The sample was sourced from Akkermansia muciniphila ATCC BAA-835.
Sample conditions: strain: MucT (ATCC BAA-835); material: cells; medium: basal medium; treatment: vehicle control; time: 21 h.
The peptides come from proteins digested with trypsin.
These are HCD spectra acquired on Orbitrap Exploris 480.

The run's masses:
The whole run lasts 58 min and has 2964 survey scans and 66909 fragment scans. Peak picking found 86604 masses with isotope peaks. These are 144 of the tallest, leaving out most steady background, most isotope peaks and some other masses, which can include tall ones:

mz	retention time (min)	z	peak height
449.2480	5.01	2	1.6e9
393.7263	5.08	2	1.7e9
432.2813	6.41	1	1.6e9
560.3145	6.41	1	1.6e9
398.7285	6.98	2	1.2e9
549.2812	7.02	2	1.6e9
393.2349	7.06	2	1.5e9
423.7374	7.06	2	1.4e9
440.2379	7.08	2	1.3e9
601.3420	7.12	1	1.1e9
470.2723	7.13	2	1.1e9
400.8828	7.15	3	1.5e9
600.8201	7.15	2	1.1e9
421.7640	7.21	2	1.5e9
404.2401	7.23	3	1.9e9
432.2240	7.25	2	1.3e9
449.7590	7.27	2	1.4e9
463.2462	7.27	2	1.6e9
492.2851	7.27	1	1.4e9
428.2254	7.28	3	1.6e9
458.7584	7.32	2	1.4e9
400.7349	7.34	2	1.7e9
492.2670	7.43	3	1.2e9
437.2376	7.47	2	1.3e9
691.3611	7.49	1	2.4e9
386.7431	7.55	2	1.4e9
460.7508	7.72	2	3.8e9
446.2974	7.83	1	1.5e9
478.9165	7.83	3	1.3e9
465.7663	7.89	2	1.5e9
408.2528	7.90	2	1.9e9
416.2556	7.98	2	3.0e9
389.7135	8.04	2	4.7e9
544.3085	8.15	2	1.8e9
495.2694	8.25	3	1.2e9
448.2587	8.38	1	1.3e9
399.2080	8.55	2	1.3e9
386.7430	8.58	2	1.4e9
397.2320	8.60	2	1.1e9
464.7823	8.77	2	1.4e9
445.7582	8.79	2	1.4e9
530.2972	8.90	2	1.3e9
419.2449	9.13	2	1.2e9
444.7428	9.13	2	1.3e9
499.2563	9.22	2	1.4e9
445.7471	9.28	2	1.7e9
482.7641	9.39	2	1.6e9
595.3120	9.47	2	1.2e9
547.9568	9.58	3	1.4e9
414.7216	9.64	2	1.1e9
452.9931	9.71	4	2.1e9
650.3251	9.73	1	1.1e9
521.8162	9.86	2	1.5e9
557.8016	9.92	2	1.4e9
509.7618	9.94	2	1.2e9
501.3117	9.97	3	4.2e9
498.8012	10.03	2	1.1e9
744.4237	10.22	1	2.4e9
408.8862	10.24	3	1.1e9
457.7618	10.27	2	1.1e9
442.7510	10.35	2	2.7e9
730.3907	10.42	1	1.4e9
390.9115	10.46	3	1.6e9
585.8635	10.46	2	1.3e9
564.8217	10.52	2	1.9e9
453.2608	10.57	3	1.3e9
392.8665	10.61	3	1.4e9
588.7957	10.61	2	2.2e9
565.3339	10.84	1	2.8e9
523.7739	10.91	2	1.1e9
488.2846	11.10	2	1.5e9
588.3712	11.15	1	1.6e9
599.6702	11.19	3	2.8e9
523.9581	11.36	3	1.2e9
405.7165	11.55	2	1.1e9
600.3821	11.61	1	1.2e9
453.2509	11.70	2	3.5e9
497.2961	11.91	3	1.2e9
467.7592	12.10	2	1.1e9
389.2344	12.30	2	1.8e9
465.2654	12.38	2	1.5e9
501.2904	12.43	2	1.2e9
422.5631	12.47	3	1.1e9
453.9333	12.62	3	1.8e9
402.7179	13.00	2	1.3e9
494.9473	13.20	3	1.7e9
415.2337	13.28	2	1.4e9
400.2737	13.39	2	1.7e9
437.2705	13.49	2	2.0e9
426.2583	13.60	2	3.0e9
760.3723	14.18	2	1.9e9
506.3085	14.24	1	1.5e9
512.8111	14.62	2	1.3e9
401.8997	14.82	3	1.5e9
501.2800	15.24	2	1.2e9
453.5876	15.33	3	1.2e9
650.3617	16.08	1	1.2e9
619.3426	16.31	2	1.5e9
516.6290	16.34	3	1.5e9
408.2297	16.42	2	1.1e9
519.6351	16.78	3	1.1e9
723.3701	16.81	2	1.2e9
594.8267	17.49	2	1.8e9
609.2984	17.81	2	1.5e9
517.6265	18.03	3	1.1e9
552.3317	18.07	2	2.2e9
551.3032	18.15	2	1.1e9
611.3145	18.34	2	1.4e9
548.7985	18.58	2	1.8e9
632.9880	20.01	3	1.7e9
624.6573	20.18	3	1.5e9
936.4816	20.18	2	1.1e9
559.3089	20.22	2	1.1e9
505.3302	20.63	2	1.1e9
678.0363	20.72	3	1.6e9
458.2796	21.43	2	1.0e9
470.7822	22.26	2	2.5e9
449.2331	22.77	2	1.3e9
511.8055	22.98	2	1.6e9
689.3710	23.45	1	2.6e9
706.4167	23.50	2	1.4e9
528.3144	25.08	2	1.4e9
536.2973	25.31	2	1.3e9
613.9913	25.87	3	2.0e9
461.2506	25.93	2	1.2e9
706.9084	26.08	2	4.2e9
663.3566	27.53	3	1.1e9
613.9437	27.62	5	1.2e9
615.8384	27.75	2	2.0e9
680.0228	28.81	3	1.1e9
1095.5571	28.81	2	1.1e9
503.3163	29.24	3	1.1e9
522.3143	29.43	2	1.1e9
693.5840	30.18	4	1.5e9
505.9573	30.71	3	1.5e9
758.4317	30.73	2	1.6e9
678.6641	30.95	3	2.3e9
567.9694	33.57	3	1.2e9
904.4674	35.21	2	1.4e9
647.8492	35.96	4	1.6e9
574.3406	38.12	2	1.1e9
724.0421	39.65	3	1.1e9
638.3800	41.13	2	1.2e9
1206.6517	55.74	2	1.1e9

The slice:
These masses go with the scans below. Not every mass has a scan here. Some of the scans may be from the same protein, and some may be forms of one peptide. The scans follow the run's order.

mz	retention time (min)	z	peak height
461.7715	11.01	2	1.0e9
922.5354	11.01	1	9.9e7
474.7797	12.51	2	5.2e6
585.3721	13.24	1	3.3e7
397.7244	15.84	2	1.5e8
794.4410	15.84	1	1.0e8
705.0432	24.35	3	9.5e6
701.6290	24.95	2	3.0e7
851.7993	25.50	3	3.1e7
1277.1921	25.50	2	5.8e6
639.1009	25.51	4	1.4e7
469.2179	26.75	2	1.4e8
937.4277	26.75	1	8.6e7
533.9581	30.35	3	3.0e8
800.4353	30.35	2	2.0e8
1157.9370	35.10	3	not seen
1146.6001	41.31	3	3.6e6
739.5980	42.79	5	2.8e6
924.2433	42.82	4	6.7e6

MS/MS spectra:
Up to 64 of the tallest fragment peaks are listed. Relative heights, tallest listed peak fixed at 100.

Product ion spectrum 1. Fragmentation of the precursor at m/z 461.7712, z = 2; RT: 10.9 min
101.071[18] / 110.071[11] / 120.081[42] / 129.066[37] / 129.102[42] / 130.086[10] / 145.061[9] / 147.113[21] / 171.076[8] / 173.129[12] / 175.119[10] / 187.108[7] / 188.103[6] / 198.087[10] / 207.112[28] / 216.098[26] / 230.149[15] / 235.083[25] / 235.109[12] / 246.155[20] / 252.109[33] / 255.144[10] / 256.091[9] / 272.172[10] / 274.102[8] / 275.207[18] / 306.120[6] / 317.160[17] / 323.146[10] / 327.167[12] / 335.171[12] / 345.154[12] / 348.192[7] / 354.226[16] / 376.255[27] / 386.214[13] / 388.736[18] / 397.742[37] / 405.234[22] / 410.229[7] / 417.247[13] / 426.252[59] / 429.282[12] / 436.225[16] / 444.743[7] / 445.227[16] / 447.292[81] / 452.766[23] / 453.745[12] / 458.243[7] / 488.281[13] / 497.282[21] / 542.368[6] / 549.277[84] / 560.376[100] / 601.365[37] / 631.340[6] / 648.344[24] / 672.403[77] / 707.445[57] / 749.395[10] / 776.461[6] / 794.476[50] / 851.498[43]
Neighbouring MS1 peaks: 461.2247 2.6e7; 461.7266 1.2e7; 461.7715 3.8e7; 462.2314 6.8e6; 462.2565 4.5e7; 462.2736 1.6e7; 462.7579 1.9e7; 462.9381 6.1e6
Marked peaks:
y1	147.113
y2	275.207
y3	376.255
y4	447.292
y5	560.376
y6	707.445
y6²⁺	354.226
y7	794.476
y7²⁺	397.742
y8	851.498
y8²⁺	426.252
b2	129.066
b3	216.098
y1-H2O	129.102
y1-NH3	130.086
y4-H2O	429.282
y5-H2O	542.368
y7-H2O	776.461
y7-H2O²⁺	388.736
y8-H2O²⁺	417.247
b3-H2O	198.087
b4-H2O	345.154
b5-H2O	458.243
a2	101.071
a3	188.103
p-H2O²⁺	452.766
int. GS	145.061
int. SF-CO	207.112
int. TK	230.149
int. SF	235.109
int. SFL	348.192
imm F	120.081
Candidate sequences:
- AGSFLATKK | 0.99
Protein: Tetratricopeptide repeat protein (Amuc_0543, B2UP11)
Probable second peptide in the scan: NHALLEAR [z=2] - y1 175.119, y2 246.155, b2 252.109, b3 323.146, y4 488.281, y5 601.365, y6 672.403, b7 749.395

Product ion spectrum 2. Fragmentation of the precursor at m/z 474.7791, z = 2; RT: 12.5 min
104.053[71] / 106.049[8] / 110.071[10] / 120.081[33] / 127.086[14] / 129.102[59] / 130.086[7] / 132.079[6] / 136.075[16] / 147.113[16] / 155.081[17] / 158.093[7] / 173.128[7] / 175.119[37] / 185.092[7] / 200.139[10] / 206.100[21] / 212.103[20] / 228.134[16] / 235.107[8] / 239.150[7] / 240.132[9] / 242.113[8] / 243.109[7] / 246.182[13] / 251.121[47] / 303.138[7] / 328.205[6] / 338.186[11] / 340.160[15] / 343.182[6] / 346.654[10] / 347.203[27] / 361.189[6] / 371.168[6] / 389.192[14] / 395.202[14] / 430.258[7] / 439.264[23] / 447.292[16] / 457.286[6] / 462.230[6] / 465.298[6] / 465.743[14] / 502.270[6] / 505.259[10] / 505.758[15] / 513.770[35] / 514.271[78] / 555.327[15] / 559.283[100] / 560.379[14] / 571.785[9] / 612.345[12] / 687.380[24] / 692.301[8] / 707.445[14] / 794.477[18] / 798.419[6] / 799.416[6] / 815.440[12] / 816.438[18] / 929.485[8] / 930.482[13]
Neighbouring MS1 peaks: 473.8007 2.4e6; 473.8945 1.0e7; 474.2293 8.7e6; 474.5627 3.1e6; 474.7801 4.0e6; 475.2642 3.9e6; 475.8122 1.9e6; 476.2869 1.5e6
Compared with scan 1, the neutral mass is about 26.02 Da heavier. Recurring here: scan 1's y1, y4, y5, y6 and y7. Shifted by that mass: that scan's b2 to 155.081, b3 to 242.113.
Marked peaks:
y1	147.113
y4	447.292
y5	560.379
y6	707.445
y7	794.477
b2	155.081
b3	242.113
b5	502.270
y1-H2O	129.102
y1-NH3	130.086
b4-H2O	371.168
a2	127.086
imm F	120.081
Candidate sequences:
- (+26)-AGSFLATKK | 0.55
- anything else | 0.45
Protein: Tetratricopeptide repeat protein (Amuc_0543, B2UP11), if the peptide is right

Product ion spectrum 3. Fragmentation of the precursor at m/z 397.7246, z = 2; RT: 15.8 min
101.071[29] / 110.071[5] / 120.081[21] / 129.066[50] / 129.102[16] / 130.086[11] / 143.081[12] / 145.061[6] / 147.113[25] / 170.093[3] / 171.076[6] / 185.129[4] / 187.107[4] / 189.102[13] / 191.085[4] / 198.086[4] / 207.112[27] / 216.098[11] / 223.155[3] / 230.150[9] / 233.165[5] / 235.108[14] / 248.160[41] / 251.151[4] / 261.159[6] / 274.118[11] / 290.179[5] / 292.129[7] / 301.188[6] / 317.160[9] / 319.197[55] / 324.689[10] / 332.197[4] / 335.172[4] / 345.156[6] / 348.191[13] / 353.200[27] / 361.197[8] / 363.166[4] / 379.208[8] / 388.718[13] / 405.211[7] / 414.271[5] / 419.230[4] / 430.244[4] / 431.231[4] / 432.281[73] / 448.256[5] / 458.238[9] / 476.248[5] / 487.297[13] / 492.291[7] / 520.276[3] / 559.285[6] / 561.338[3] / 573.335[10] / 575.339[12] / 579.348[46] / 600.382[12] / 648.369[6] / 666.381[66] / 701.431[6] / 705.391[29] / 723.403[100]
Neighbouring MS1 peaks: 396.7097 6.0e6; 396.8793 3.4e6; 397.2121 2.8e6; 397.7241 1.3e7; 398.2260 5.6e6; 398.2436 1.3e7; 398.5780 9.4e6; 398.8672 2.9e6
Against scan 1, the neutral mass is about 128.09 Da lighter. The peaks in common include that scan's b2, b3 and y1. Shifted by that mass, divided by the ion's charge: that scan's y3 to 248.160 (y2 here), y4 to 319.197 (y3 here), y5 to 432.281 (y4 here), y6 to 579.348 (y5 here), y6²⁺ to 290.179 (y5²⁺ here).
Marked peaks:
y1	147.113
y2	248.160
y3	319.197
y4	432.281
y5	579.348
y5²⁺	290.179
y6	666.381
y7	723.403
b2	129.066
b3	216.098
b4	363.166
b5	476.248
y1-H2O	129.102
y1-NH3	130.086
y2-H2O	230.150
y3-H2O	301.188
y4-H2O	414.271
y5-H2O	561.338
y6-H2O	648.369
y6-H2O²⁺	324.689
y7-H2O	705.391
y7-H2O²⁺	353.200
b3-H2O	198.086
b4-H2O	345.156
b5-H2O	458.238
a2	101.071
a4	335.172
a5	448.256
p-H2O²⁺	388.718
int. GS	145.061
int. LA	185.129
int. SF-CO	207.112
int. FL-CO	233.165
int. SF	235.108
int. FL	261.159
int. GSF-H2O	274.118
int. GSF	292.129
int. FLA	332.197
int. SFL	348.191
int. GSFL	405.211
int. SFLA	419.230
imm F	120.081
Candidate sequences:
- AGSFLATK | 0.99
Protein: Tetratricopeptide repeat protein (Amuc_0543, B2UP11)
Probable second peptide in the scan: HIQLTLSRPK [z=3] - b2 251.151, b3 379.208, y4 487.297, b4 492.291, y5 600.382, y6 701.431

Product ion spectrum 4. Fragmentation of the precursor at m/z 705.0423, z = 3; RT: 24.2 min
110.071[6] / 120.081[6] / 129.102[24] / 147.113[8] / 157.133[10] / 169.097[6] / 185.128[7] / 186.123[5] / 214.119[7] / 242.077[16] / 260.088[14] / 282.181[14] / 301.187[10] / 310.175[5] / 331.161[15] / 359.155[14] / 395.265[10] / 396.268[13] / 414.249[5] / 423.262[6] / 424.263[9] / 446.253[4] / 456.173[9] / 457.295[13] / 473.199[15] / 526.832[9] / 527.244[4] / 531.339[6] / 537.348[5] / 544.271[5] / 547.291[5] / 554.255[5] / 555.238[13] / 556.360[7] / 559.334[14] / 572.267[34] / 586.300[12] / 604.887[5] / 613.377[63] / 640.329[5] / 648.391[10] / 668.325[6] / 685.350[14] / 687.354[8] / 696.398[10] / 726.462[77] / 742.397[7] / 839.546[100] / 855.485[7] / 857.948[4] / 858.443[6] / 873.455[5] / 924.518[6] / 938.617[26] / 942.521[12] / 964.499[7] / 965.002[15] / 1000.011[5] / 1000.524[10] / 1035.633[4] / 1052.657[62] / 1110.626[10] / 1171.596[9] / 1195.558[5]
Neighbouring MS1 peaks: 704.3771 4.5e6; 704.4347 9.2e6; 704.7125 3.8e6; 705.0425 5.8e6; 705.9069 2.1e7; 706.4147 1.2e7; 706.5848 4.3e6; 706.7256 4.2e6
Marked peaks:
y1	147.113
y4	446.253
y5	559.334
y11	1171.596
y11²⁺	586.300
b7	742.397
b8	855.485
b9	942.521
y1-H2O	129.102
b9-H2O	924.518
imm F	120.081
Candidate sequences:
- FPVRGANLSPSAQNDLEVAK | 0.90
Protein: Tetratricopeptide repeat protein (Amuc_0543, B2UP11)
Probable second peptide in the scan: DSGVNVIIGVRPGK [z=2] - b3 260.088, y3 301.187, b4 359.155, b5 473.199, b6 572.267, y6 613.377, b7 685.350, y7 726.462, y8 839.546, y9 938.617, y10 1052.657, b11 1110.626

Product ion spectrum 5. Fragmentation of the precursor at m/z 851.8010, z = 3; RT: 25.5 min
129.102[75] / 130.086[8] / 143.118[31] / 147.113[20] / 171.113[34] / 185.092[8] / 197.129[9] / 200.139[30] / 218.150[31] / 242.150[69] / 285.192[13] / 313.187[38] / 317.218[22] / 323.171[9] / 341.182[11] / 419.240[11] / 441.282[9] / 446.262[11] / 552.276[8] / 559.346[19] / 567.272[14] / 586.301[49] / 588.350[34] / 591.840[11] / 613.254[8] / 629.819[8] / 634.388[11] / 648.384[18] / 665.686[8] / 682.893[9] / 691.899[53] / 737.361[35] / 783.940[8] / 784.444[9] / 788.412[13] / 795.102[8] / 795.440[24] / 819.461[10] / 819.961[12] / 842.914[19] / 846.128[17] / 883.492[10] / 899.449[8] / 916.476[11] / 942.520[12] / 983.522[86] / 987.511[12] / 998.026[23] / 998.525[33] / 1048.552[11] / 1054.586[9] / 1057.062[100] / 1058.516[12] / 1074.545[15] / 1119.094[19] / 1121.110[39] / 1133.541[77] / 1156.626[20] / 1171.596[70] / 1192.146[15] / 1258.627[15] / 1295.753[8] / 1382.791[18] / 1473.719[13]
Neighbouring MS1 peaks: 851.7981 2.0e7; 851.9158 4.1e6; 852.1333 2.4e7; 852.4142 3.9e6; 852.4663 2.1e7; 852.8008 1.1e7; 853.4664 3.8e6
Compared with scan 4, the neutral mass is about 440.28 Da heavier. Shared peaks include scan 4's y1, y4, y5, y11 and y11²⁺. Shifted by that mass: scan 4's b8 to 1295.753 (b13 here), b9 to 1382.791 (b14 here).
Marked peaks:
y1	147.113
y2	218.150
y3	317.218
y4	446.262
y5	559.346
y7	788.412
y8	916.476
y9	987.511
y10	1074.545
y11	1171.596
y11²⁺	586.301
y12	1258.627
y12²⁺	629.819
y19²⁺	983.522
y20²⁺	1057.062
y21²⁺	1121.110
y22²⁺	1156.626
y23²⁺	1192.146
b2	171.113
b3	242.150
b4	313.187
b5	441.282
b6	588.350
b12²⁺	591.840
b13	1295.753
b13²⁺	648.384
b14	1382.791
b14²⁺	691.899
b16²⁺	783.940
b17²⁺	819.461
b18²⁺	883.492
b20²⁺	998.026
b22²⁺	1119.094
y1-H2O	129.102
y1-NH3	130.086
y2-H2O	200.139
y8-NH3	899.449
y20-NH3²⁺	1048.552
b14-H2O²⁺	682.893
a2	143.118
a4	285.192
p-NH3³⁺	846.128
int. SP	185.092
int. PV	197.129
int. PSAQND	613.254
b16²⁺ 13C	784.444
b17²⁺ 13C	819.961
b20²⁺ 13C	998.525
Candidate sequences:
- GLAAKFPVRGANLSPSAQNDLEVAK | 0.99
Protein: Tetratricopeptide repeat protein (Amuc_0543, B2UP11)

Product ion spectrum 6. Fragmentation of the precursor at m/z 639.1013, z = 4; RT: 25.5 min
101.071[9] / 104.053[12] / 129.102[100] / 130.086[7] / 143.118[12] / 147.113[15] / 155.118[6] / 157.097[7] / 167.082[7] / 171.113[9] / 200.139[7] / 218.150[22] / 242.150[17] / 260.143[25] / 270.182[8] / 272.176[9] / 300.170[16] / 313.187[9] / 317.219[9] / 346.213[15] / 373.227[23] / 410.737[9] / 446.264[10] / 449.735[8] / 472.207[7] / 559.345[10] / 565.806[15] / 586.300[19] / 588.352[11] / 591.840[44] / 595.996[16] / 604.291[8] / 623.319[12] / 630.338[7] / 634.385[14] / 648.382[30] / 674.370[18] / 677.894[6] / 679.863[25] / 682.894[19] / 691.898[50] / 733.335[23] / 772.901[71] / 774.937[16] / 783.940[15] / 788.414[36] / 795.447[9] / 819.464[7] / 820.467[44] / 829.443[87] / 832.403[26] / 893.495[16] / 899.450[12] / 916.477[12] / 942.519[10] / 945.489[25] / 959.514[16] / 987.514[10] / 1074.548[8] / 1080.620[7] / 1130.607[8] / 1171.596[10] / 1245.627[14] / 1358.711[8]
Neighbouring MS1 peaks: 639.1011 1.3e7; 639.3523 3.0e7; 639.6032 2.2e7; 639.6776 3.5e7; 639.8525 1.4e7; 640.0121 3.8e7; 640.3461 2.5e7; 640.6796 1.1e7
Same neutral mass as scan 5, in a different charge state and at about the same time. Shared peaks include scan 5's y4, y5, y7, y8, y9, y10, y11 and y11²⁺.
Marked peaks:
y1	147.113
y2	218.150
y3	317.219
y4	446.264
y5	559.345
y6	674.370
y7	788.414
y8	916.477
y9	987.514
y10	1074.548
y11	1171.596
y11²⁺	586.300
b2	171.113
b3	242.150
b4	313.187
b6	588.352
b12²⁺	591.840
b13²⁺	648.382
b14²⁺	691.898
b16²⁺	783.940
b17²⁺	819.464
y1-H2O	129.102
y1-NH3	130.086
y2-H2O	200.139
y8-NH3	899.450
y8-H2O²⁺	449.735
b14-H2O²⁺	682.894
b16-H2O²⁺	774.937
a2	143.118
int. NDLE	472.207
imm Q	101.071
Candidate sequences:
- GLAAKFPVRGANLSPSAQNDLEVAK | 0.99
Protein: Tetratricopeptide repeat protein (Amuc_0543, B2UP11)
Probable second peptide in the scan: MKIWLDGKLVEQEEAK [z=3] - b2 260.143, b3 373.227, y5 604.291, y6 733.335, y7 832.403, y8 945.489, y10 1130.607, y11 1245.627, y12 1358.711

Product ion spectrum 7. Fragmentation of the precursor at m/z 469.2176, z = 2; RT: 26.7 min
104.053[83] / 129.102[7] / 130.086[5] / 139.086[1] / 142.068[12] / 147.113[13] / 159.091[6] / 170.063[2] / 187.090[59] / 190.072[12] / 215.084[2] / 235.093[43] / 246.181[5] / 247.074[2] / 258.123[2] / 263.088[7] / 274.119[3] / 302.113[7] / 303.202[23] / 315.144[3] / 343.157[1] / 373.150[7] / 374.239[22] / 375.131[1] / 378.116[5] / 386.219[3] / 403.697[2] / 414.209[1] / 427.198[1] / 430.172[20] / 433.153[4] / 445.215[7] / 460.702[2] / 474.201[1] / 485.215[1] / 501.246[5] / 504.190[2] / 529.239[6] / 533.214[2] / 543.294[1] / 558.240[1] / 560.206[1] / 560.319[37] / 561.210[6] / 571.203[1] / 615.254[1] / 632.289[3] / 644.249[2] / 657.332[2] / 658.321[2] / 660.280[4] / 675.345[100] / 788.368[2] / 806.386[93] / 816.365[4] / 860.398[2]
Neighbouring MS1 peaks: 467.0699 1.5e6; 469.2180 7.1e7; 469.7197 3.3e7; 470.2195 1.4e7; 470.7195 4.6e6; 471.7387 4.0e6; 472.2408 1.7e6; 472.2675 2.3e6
Marked peaks:
y1	147.113
y2	246.181
y3	303.202
y4	374.239
y5	560.319
y6	675.345
y7	806.386
y7²⁺	403.697
b2	263.088
b3	378.116
y1-H2O	129.102
y1-NH3	130.086
y5-NH3	543.294
y6-H2O	657.332
y6-NH3	658.321
y7-H2O	788.368
a2	235.093
p-NH3²⁺	460.702
int. MD	247.074
int. WA	258.123
int. DW-CO	274.119
int. DW	302.113
int. WAG	315.144
int. DWA	373.150
int. DWAG	430.172
int. MDW	433.153
int. MDWA	504.190
imm M	104.053
imm W	159.091
Candidate sequences:
- MMDWAGVK | 0.99
Protein: Tetratricopeptide repeat protein (Amuc_0543, B2UP11)

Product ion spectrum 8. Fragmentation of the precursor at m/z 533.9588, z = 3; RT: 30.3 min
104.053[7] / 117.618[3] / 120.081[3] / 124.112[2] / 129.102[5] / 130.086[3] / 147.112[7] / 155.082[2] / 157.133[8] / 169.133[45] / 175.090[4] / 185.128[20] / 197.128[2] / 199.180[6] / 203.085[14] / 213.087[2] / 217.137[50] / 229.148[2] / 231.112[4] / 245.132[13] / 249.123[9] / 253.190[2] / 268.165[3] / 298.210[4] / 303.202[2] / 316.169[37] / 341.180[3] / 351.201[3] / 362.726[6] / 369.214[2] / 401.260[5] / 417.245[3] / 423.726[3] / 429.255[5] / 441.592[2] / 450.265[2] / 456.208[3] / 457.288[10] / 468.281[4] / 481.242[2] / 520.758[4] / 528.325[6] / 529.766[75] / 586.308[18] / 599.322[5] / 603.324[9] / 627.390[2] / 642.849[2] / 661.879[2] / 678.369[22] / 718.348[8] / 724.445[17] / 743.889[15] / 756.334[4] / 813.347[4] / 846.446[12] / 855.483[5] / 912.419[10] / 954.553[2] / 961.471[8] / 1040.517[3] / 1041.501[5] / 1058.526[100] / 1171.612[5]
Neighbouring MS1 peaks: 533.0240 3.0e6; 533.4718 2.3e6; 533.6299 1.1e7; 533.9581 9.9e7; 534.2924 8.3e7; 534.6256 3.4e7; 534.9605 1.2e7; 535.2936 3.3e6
Marked peaks:
y1	147.112
y3	303.202
y4	417.245
y5	603.324
y6	718.348
y7	846.446
y7²⁺	423.726
y8	961.471
y8²⁺	481.242
y9	1058.526
y9²⁺	529.766
y10	1171.612
y10²⁺	586.308
y11²⁺	642.849
y12²⁺	678.369
y13²⁺	743.889
b2	245.132
b3	316.169
b4	429.255
y1-H2O	129.102
y1-NH3	130.086
y9-H2O	1040.517
y9-NH3	1041.501
y9-H2O²⁺	520.758
a2	217.137
a4	401.260
int. AL-CO	157.133
int. MA-CO	175.090
int. AL	185.128
int. MA	203.085
int. PD	213.087
int. ALI	298.210
int. PDK	341.180
int. PDKD	456.208
int. PDKDWN	756.334
imm M	104.053
Candidate sequences:
- IMALIPDKDWNGVK | 0.99
Protein: Tetratricopeptide repeat protein (Amuc_0543, B2UP11)
Probable second peptide in the scan: EFPGLTVMPVAPGKR [z=3] - y4 457.288, y5 528.325, y6 627.390, y7 724.445, y8 855.483, y9 954.553

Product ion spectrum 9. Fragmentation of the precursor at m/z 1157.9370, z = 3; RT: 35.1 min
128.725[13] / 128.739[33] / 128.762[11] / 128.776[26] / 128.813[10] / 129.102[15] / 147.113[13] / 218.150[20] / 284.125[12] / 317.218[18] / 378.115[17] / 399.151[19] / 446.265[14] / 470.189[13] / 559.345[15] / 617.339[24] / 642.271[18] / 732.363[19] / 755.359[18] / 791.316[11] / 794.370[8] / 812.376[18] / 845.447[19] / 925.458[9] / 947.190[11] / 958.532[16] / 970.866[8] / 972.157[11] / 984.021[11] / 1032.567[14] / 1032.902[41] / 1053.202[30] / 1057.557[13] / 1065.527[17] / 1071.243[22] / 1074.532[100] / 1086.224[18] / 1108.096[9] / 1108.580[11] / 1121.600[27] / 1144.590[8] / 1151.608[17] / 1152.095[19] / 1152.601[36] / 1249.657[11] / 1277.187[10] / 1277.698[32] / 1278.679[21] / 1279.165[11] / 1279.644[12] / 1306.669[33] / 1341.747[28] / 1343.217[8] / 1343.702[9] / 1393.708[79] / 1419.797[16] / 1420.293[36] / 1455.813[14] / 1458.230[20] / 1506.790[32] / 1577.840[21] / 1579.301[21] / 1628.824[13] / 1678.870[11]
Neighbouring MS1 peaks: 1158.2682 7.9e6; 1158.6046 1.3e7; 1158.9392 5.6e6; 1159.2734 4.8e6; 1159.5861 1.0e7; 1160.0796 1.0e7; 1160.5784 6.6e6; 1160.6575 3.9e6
Relative to scan 5, this peptide measures about 918.41 Da heavier. Recurring here: scan 5's y1, y2, y3, y4, y5 and y10. Shifted by that mass, divided by the ion's charge: that scan's b6 to 1506.790 (b14 here), b17²⁺ to 1278.679 (b25²⁺ here).
Marked peaks:
y1	147.113
y2	218.150
y3	317.218
y4	446.265
y5	559.345
y10	1074.532
y25²⁺	1277.187
b3	378.115
b7	791.316
b14	1506.790
b25²⁺	1278.679
y1-H2O	129.102
Candidate sequences:
- MMDWAGVKGLAAKFPVRGANLSPSAQNDLEVAK | 0.90
Protein: Tetratricopeptide repeat protein (Amuc_0543, B2UP11)

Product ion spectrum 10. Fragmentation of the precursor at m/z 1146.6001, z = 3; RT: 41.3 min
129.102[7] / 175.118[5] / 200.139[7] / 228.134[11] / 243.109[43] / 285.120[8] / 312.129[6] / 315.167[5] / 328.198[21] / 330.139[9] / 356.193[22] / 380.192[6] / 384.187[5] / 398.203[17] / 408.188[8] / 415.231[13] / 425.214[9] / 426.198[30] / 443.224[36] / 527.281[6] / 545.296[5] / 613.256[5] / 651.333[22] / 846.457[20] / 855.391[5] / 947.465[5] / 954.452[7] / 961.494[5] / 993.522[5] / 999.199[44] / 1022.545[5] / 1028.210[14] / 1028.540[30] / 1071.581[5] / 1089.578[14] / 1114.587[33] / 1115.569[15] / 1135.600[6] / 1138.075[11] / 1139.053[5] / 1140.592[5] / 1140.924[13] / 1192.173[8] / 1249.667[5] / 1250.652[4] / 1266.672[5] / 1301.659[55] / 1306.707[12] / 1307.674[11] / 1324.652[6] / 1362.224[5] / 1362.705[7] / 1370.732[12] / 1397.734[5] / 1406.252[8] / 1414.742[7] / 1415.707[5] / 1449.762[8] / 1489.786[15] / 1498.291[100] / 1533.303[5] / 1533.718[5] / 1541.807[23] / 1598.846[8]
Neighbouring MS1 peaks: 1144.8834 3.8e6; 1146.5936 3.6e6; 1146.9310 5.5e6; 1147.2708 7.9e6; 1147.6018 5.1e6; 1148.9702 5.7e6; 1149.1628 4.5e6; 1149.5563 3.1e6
Marked peaks:
y1	175.118
y7	846.457
y8	961.494
y9	1089.578
y9²⁺	545.296
y11	1301.659
y11²⁺	651.333
y12	1414.742
y14	1598.846
y20²⁺	1135.600
y21²⁺	1192.173
y22²⁺	1249.667
y23²⁺	1306.707
y24²⁺	1370.732
y25²⁺	1406.252
y26²⁺	1449.762
y27²⁺	1498.291
y28²⁺	1541.807
b3	243.109
b4	356.193
b5	443.224
y9-H2O	1071.581
y12-NH3	1397.734
y24-NH3²⁺	1362.224
y27-NH3²⁺	1489.786
y28-NH3²⁺	1533.303
b5-H2O	425.214
b5-NH3	426.198
b19-NH3²⁺	947.465
a4	328.198
a5	415.231
p-H2O³⁺	1140.592
p-NH3³⁺	1140.924
int. AK	200.139
int. NL	228.134
int. NLS	315.167
int. PSAQ	384.187
int. PSAQND	613.256
Candidate sequences:
- GANLSPSAQNDLEVAKIMALIPDKDWNGVKSR | 0.99
Protein: Tetratricopeptide repeat protein (Amuc_0543, B2UP11)

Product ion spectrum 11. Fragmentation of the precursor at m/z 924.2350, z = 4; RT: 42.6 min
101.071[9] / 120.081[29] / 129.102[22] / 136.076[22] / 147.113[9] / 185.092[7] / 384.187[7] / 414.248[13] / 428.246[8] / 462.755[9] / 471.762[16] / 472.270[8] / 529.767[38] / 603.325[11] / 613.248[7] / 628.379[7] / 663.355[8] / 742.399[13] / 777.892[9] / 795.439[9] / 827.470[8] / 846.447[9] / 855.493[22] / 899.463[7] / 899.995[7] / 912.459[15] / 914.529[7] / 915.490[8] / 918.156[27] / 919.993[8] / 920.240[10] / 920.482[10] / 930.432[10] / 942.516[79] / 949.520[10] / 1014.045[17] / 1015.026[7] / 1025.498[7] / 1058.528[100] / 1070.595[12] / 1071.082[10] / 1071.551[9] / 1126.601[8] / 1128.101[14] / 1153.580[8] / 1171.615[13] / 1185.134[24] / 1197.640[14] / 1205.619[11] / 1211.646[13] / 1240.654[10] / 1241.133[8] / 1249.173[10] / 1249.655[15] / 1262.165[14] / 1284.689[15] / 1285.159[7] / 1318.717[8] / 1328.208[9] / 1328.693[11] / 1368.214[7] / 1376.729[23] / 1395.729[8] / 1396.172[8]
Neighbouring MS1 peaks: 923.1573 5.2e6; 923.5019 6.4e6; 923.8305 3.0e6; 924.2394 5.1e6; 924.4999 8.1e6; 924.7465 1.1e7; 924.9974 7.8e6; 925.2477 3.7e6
Compared with scan 4, this peptide measures about 1580.81 Da heavier. The peaks in common include that scan's b7, b8, b9 and y1. Shifted by that mass, divided by the ion's charge: that scan's y11²⁺ to 1376.729 (y25²⁺ here).
Marked peaks:
y1	147.113
y5	603.325
y7	846.447
y9	1058.528
y9²⁺	529.767
y10	1171.615
y11	1284.689
y16²⁺	899.995
y17²⁺	949.520
y18²⁺	1014.045
y19²⁺	1070.595
y20²⁺	1128.101
y21²⁺	1185.134
y22²⁺	1249.173
y24²⁺	1328.208
y25²⁺	1376.729
y25³⁺	918.156
b7	742.399
b8	855.493
b8²⁺	428.246
b9	942.516
b9²⁺	471.762
b11	1126.601
b12	1197.640
b13²⁺	663.355
b15²⁺	777.892
b23²⁺	1205.619
b24²⁺	1262.165
b25²⁺	1318.717
y1-H2O	129.102
y10-H2O	1153.580
y22-NH3²⁺	1240.654
y25-NH3²⁺	1368.214
b9-H2O²⁺	462.755
p-NH3⁴⁺	919.993
int. SP	185.092
int. PSAQ	384.187
imm Q	101.071
imm F	120.081
p-NH3⁴⁺ 13C	920.240
p-NH3⁴⁺ 13C2	920.482
Candidate sequences:
- FPVRGANLSPSAQNDLEVAKIMALIPDKDWNGVK | 0.90
Protein: Tetratricopeptide repeat protein (Amuc_0543, B2UP11)

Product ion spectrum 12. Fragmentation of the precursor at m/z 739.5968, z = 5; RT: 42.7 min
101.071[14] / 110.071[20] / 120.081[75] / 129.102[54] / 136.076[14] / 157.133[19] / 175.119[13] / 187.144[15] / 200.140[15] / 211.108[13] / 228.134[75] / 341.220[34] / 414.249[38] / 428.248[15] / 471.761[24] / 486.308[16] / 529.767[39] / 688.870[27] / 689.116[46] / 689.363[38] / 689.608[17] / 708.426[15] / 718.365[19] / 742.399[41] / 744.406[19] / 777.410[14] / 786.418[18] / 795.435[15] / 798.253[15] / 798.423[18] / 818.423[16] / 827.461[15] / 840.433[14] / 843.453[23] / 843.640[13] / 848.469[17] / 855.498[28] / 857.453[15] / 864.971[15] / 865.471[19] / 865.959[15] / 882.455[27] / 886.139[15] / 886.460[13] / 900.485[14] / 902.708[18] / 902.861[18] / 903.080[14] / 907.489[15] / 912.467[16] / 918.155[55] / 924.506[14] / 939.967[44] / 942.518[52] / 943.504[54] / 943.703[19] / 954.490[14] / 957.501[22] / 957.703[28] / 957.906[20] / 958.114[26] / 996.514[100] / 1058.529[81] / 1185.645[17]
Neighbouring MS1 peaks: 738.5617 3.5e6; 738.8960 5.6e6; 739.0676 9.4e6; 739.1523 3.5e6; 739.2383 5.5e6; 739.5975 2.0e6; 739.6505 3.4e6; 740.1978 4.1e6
The same neutral mass as scan 11, at another charge and at about the same time. Shared peaks include scan 11's b7, b8, b8²⁺, b9, b9²⁺, y9, y9²⁺ and y25³⁺.
Marked peaks:
y6	718.365
y9	1058.529
y9²⁺	529.767
y25³⁺	918.155
b7	742.399
b8	855.498
b8²⁺	428.248
b9	942.518
b9²⁺	471.761
y1-H2O	129.102
b9-H2O	924.506
b18-NH3²⁺	939.967
imm Q	101.071
imm F	120.081
Candidate sequences:
- FPVRGANLSPSAQNDLEVAKIMALIPDKDWNGVK | 0.60
- anything else | 0.40
Protein: Tetratricopeptide repeat protein (Amuc_0543, B2UP11), if the peptide is right

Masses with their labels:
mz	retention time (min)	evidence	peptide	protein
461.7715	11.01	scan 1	AGSFLATKK	Tetratricopeptide repeat protein (B2UP11)
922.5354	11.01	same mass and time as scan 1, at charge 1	AGSFLATKK	Tetratricopeptide repeat protein (B2UP11)
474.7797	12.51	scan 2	(+26)-AGSFLATKK (uncertain)	Tetratricopeptide repeat protein (B2UP11), if the peptide is right
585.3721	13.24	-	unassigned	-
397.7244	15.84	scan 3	AGSFLATK	Tetratricopeptide repeat protein (B2UP11)
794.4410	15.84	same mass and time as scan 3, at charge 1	AGSFLATK	Tetratricopeptide repeat protein (B2UP11)
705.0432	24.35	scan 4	FPVRGANLSPSAQNDLEVAK	Tetratricopeptide repeat protein (B2UP11)
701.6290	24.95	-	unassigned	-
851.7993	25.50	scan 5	GLAAKFPVRGANLSPSAQNDLEVAK	Tetratricopeptide repeat protein (B2UP11)
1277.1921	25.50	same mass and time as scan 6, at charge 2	GLAAKFPVRGANLSPSAQNDLEVAK	Tetratricopeptide repeat protein (B2UP11)
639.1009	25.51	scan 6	GLAAKFPVRGANLSPSAQNDLEVAK	Tetratricopeptide repeat protein (B2UP11)
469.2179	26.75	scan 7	MMDWAGVK	Tetratricopeptide repeat protein (B2UP11)
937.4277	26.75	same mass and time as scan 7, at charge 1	MMDWAGVK	Tetratricopeptide repeat protein (B2UP11)
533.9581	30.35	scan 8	IMALIPDKDWNGVK	Tetratricopeptide repeat protein (B2UP11)
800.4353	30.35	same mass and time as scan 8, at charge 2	IMALIPDKDWNGVK	Tetratricopeptide repeat protein (B2UP11)
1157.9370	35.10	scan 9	MMDWAGVKGLAAKFPVRGANLSPSAQNDLEVAK	Tetratricopeptide repeat protein (B2UP11)
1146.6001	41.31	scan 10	GANLSPSAQNDLEVAKIMALIPDKDWNGVKSR	Tetratricopeptide repeat protein (B2UP11)
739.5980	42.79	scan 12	FPVRGANLSPSAQNDLEVAKIMALIPDKDWNGVK (uncertain)	Tetratricopeptide repeat protein (B2UP11), if the peptide is right
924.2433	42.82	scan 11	FPVRGANLSPSAQNDLEVAKIMALIPDKDWNGVK	Tetratricopeptide repeat protein (B2UP11)

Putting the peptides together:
- Scans 1, 3, 4, 5, 6, 7, 8, 9, 10 and 11: 9 peptides of Tetratricopeptide repeat protein (Amuc_0543, B2UP11). These scans cover residues 131-188 of its 340 residues. Scans 2 and 12 may belong here too.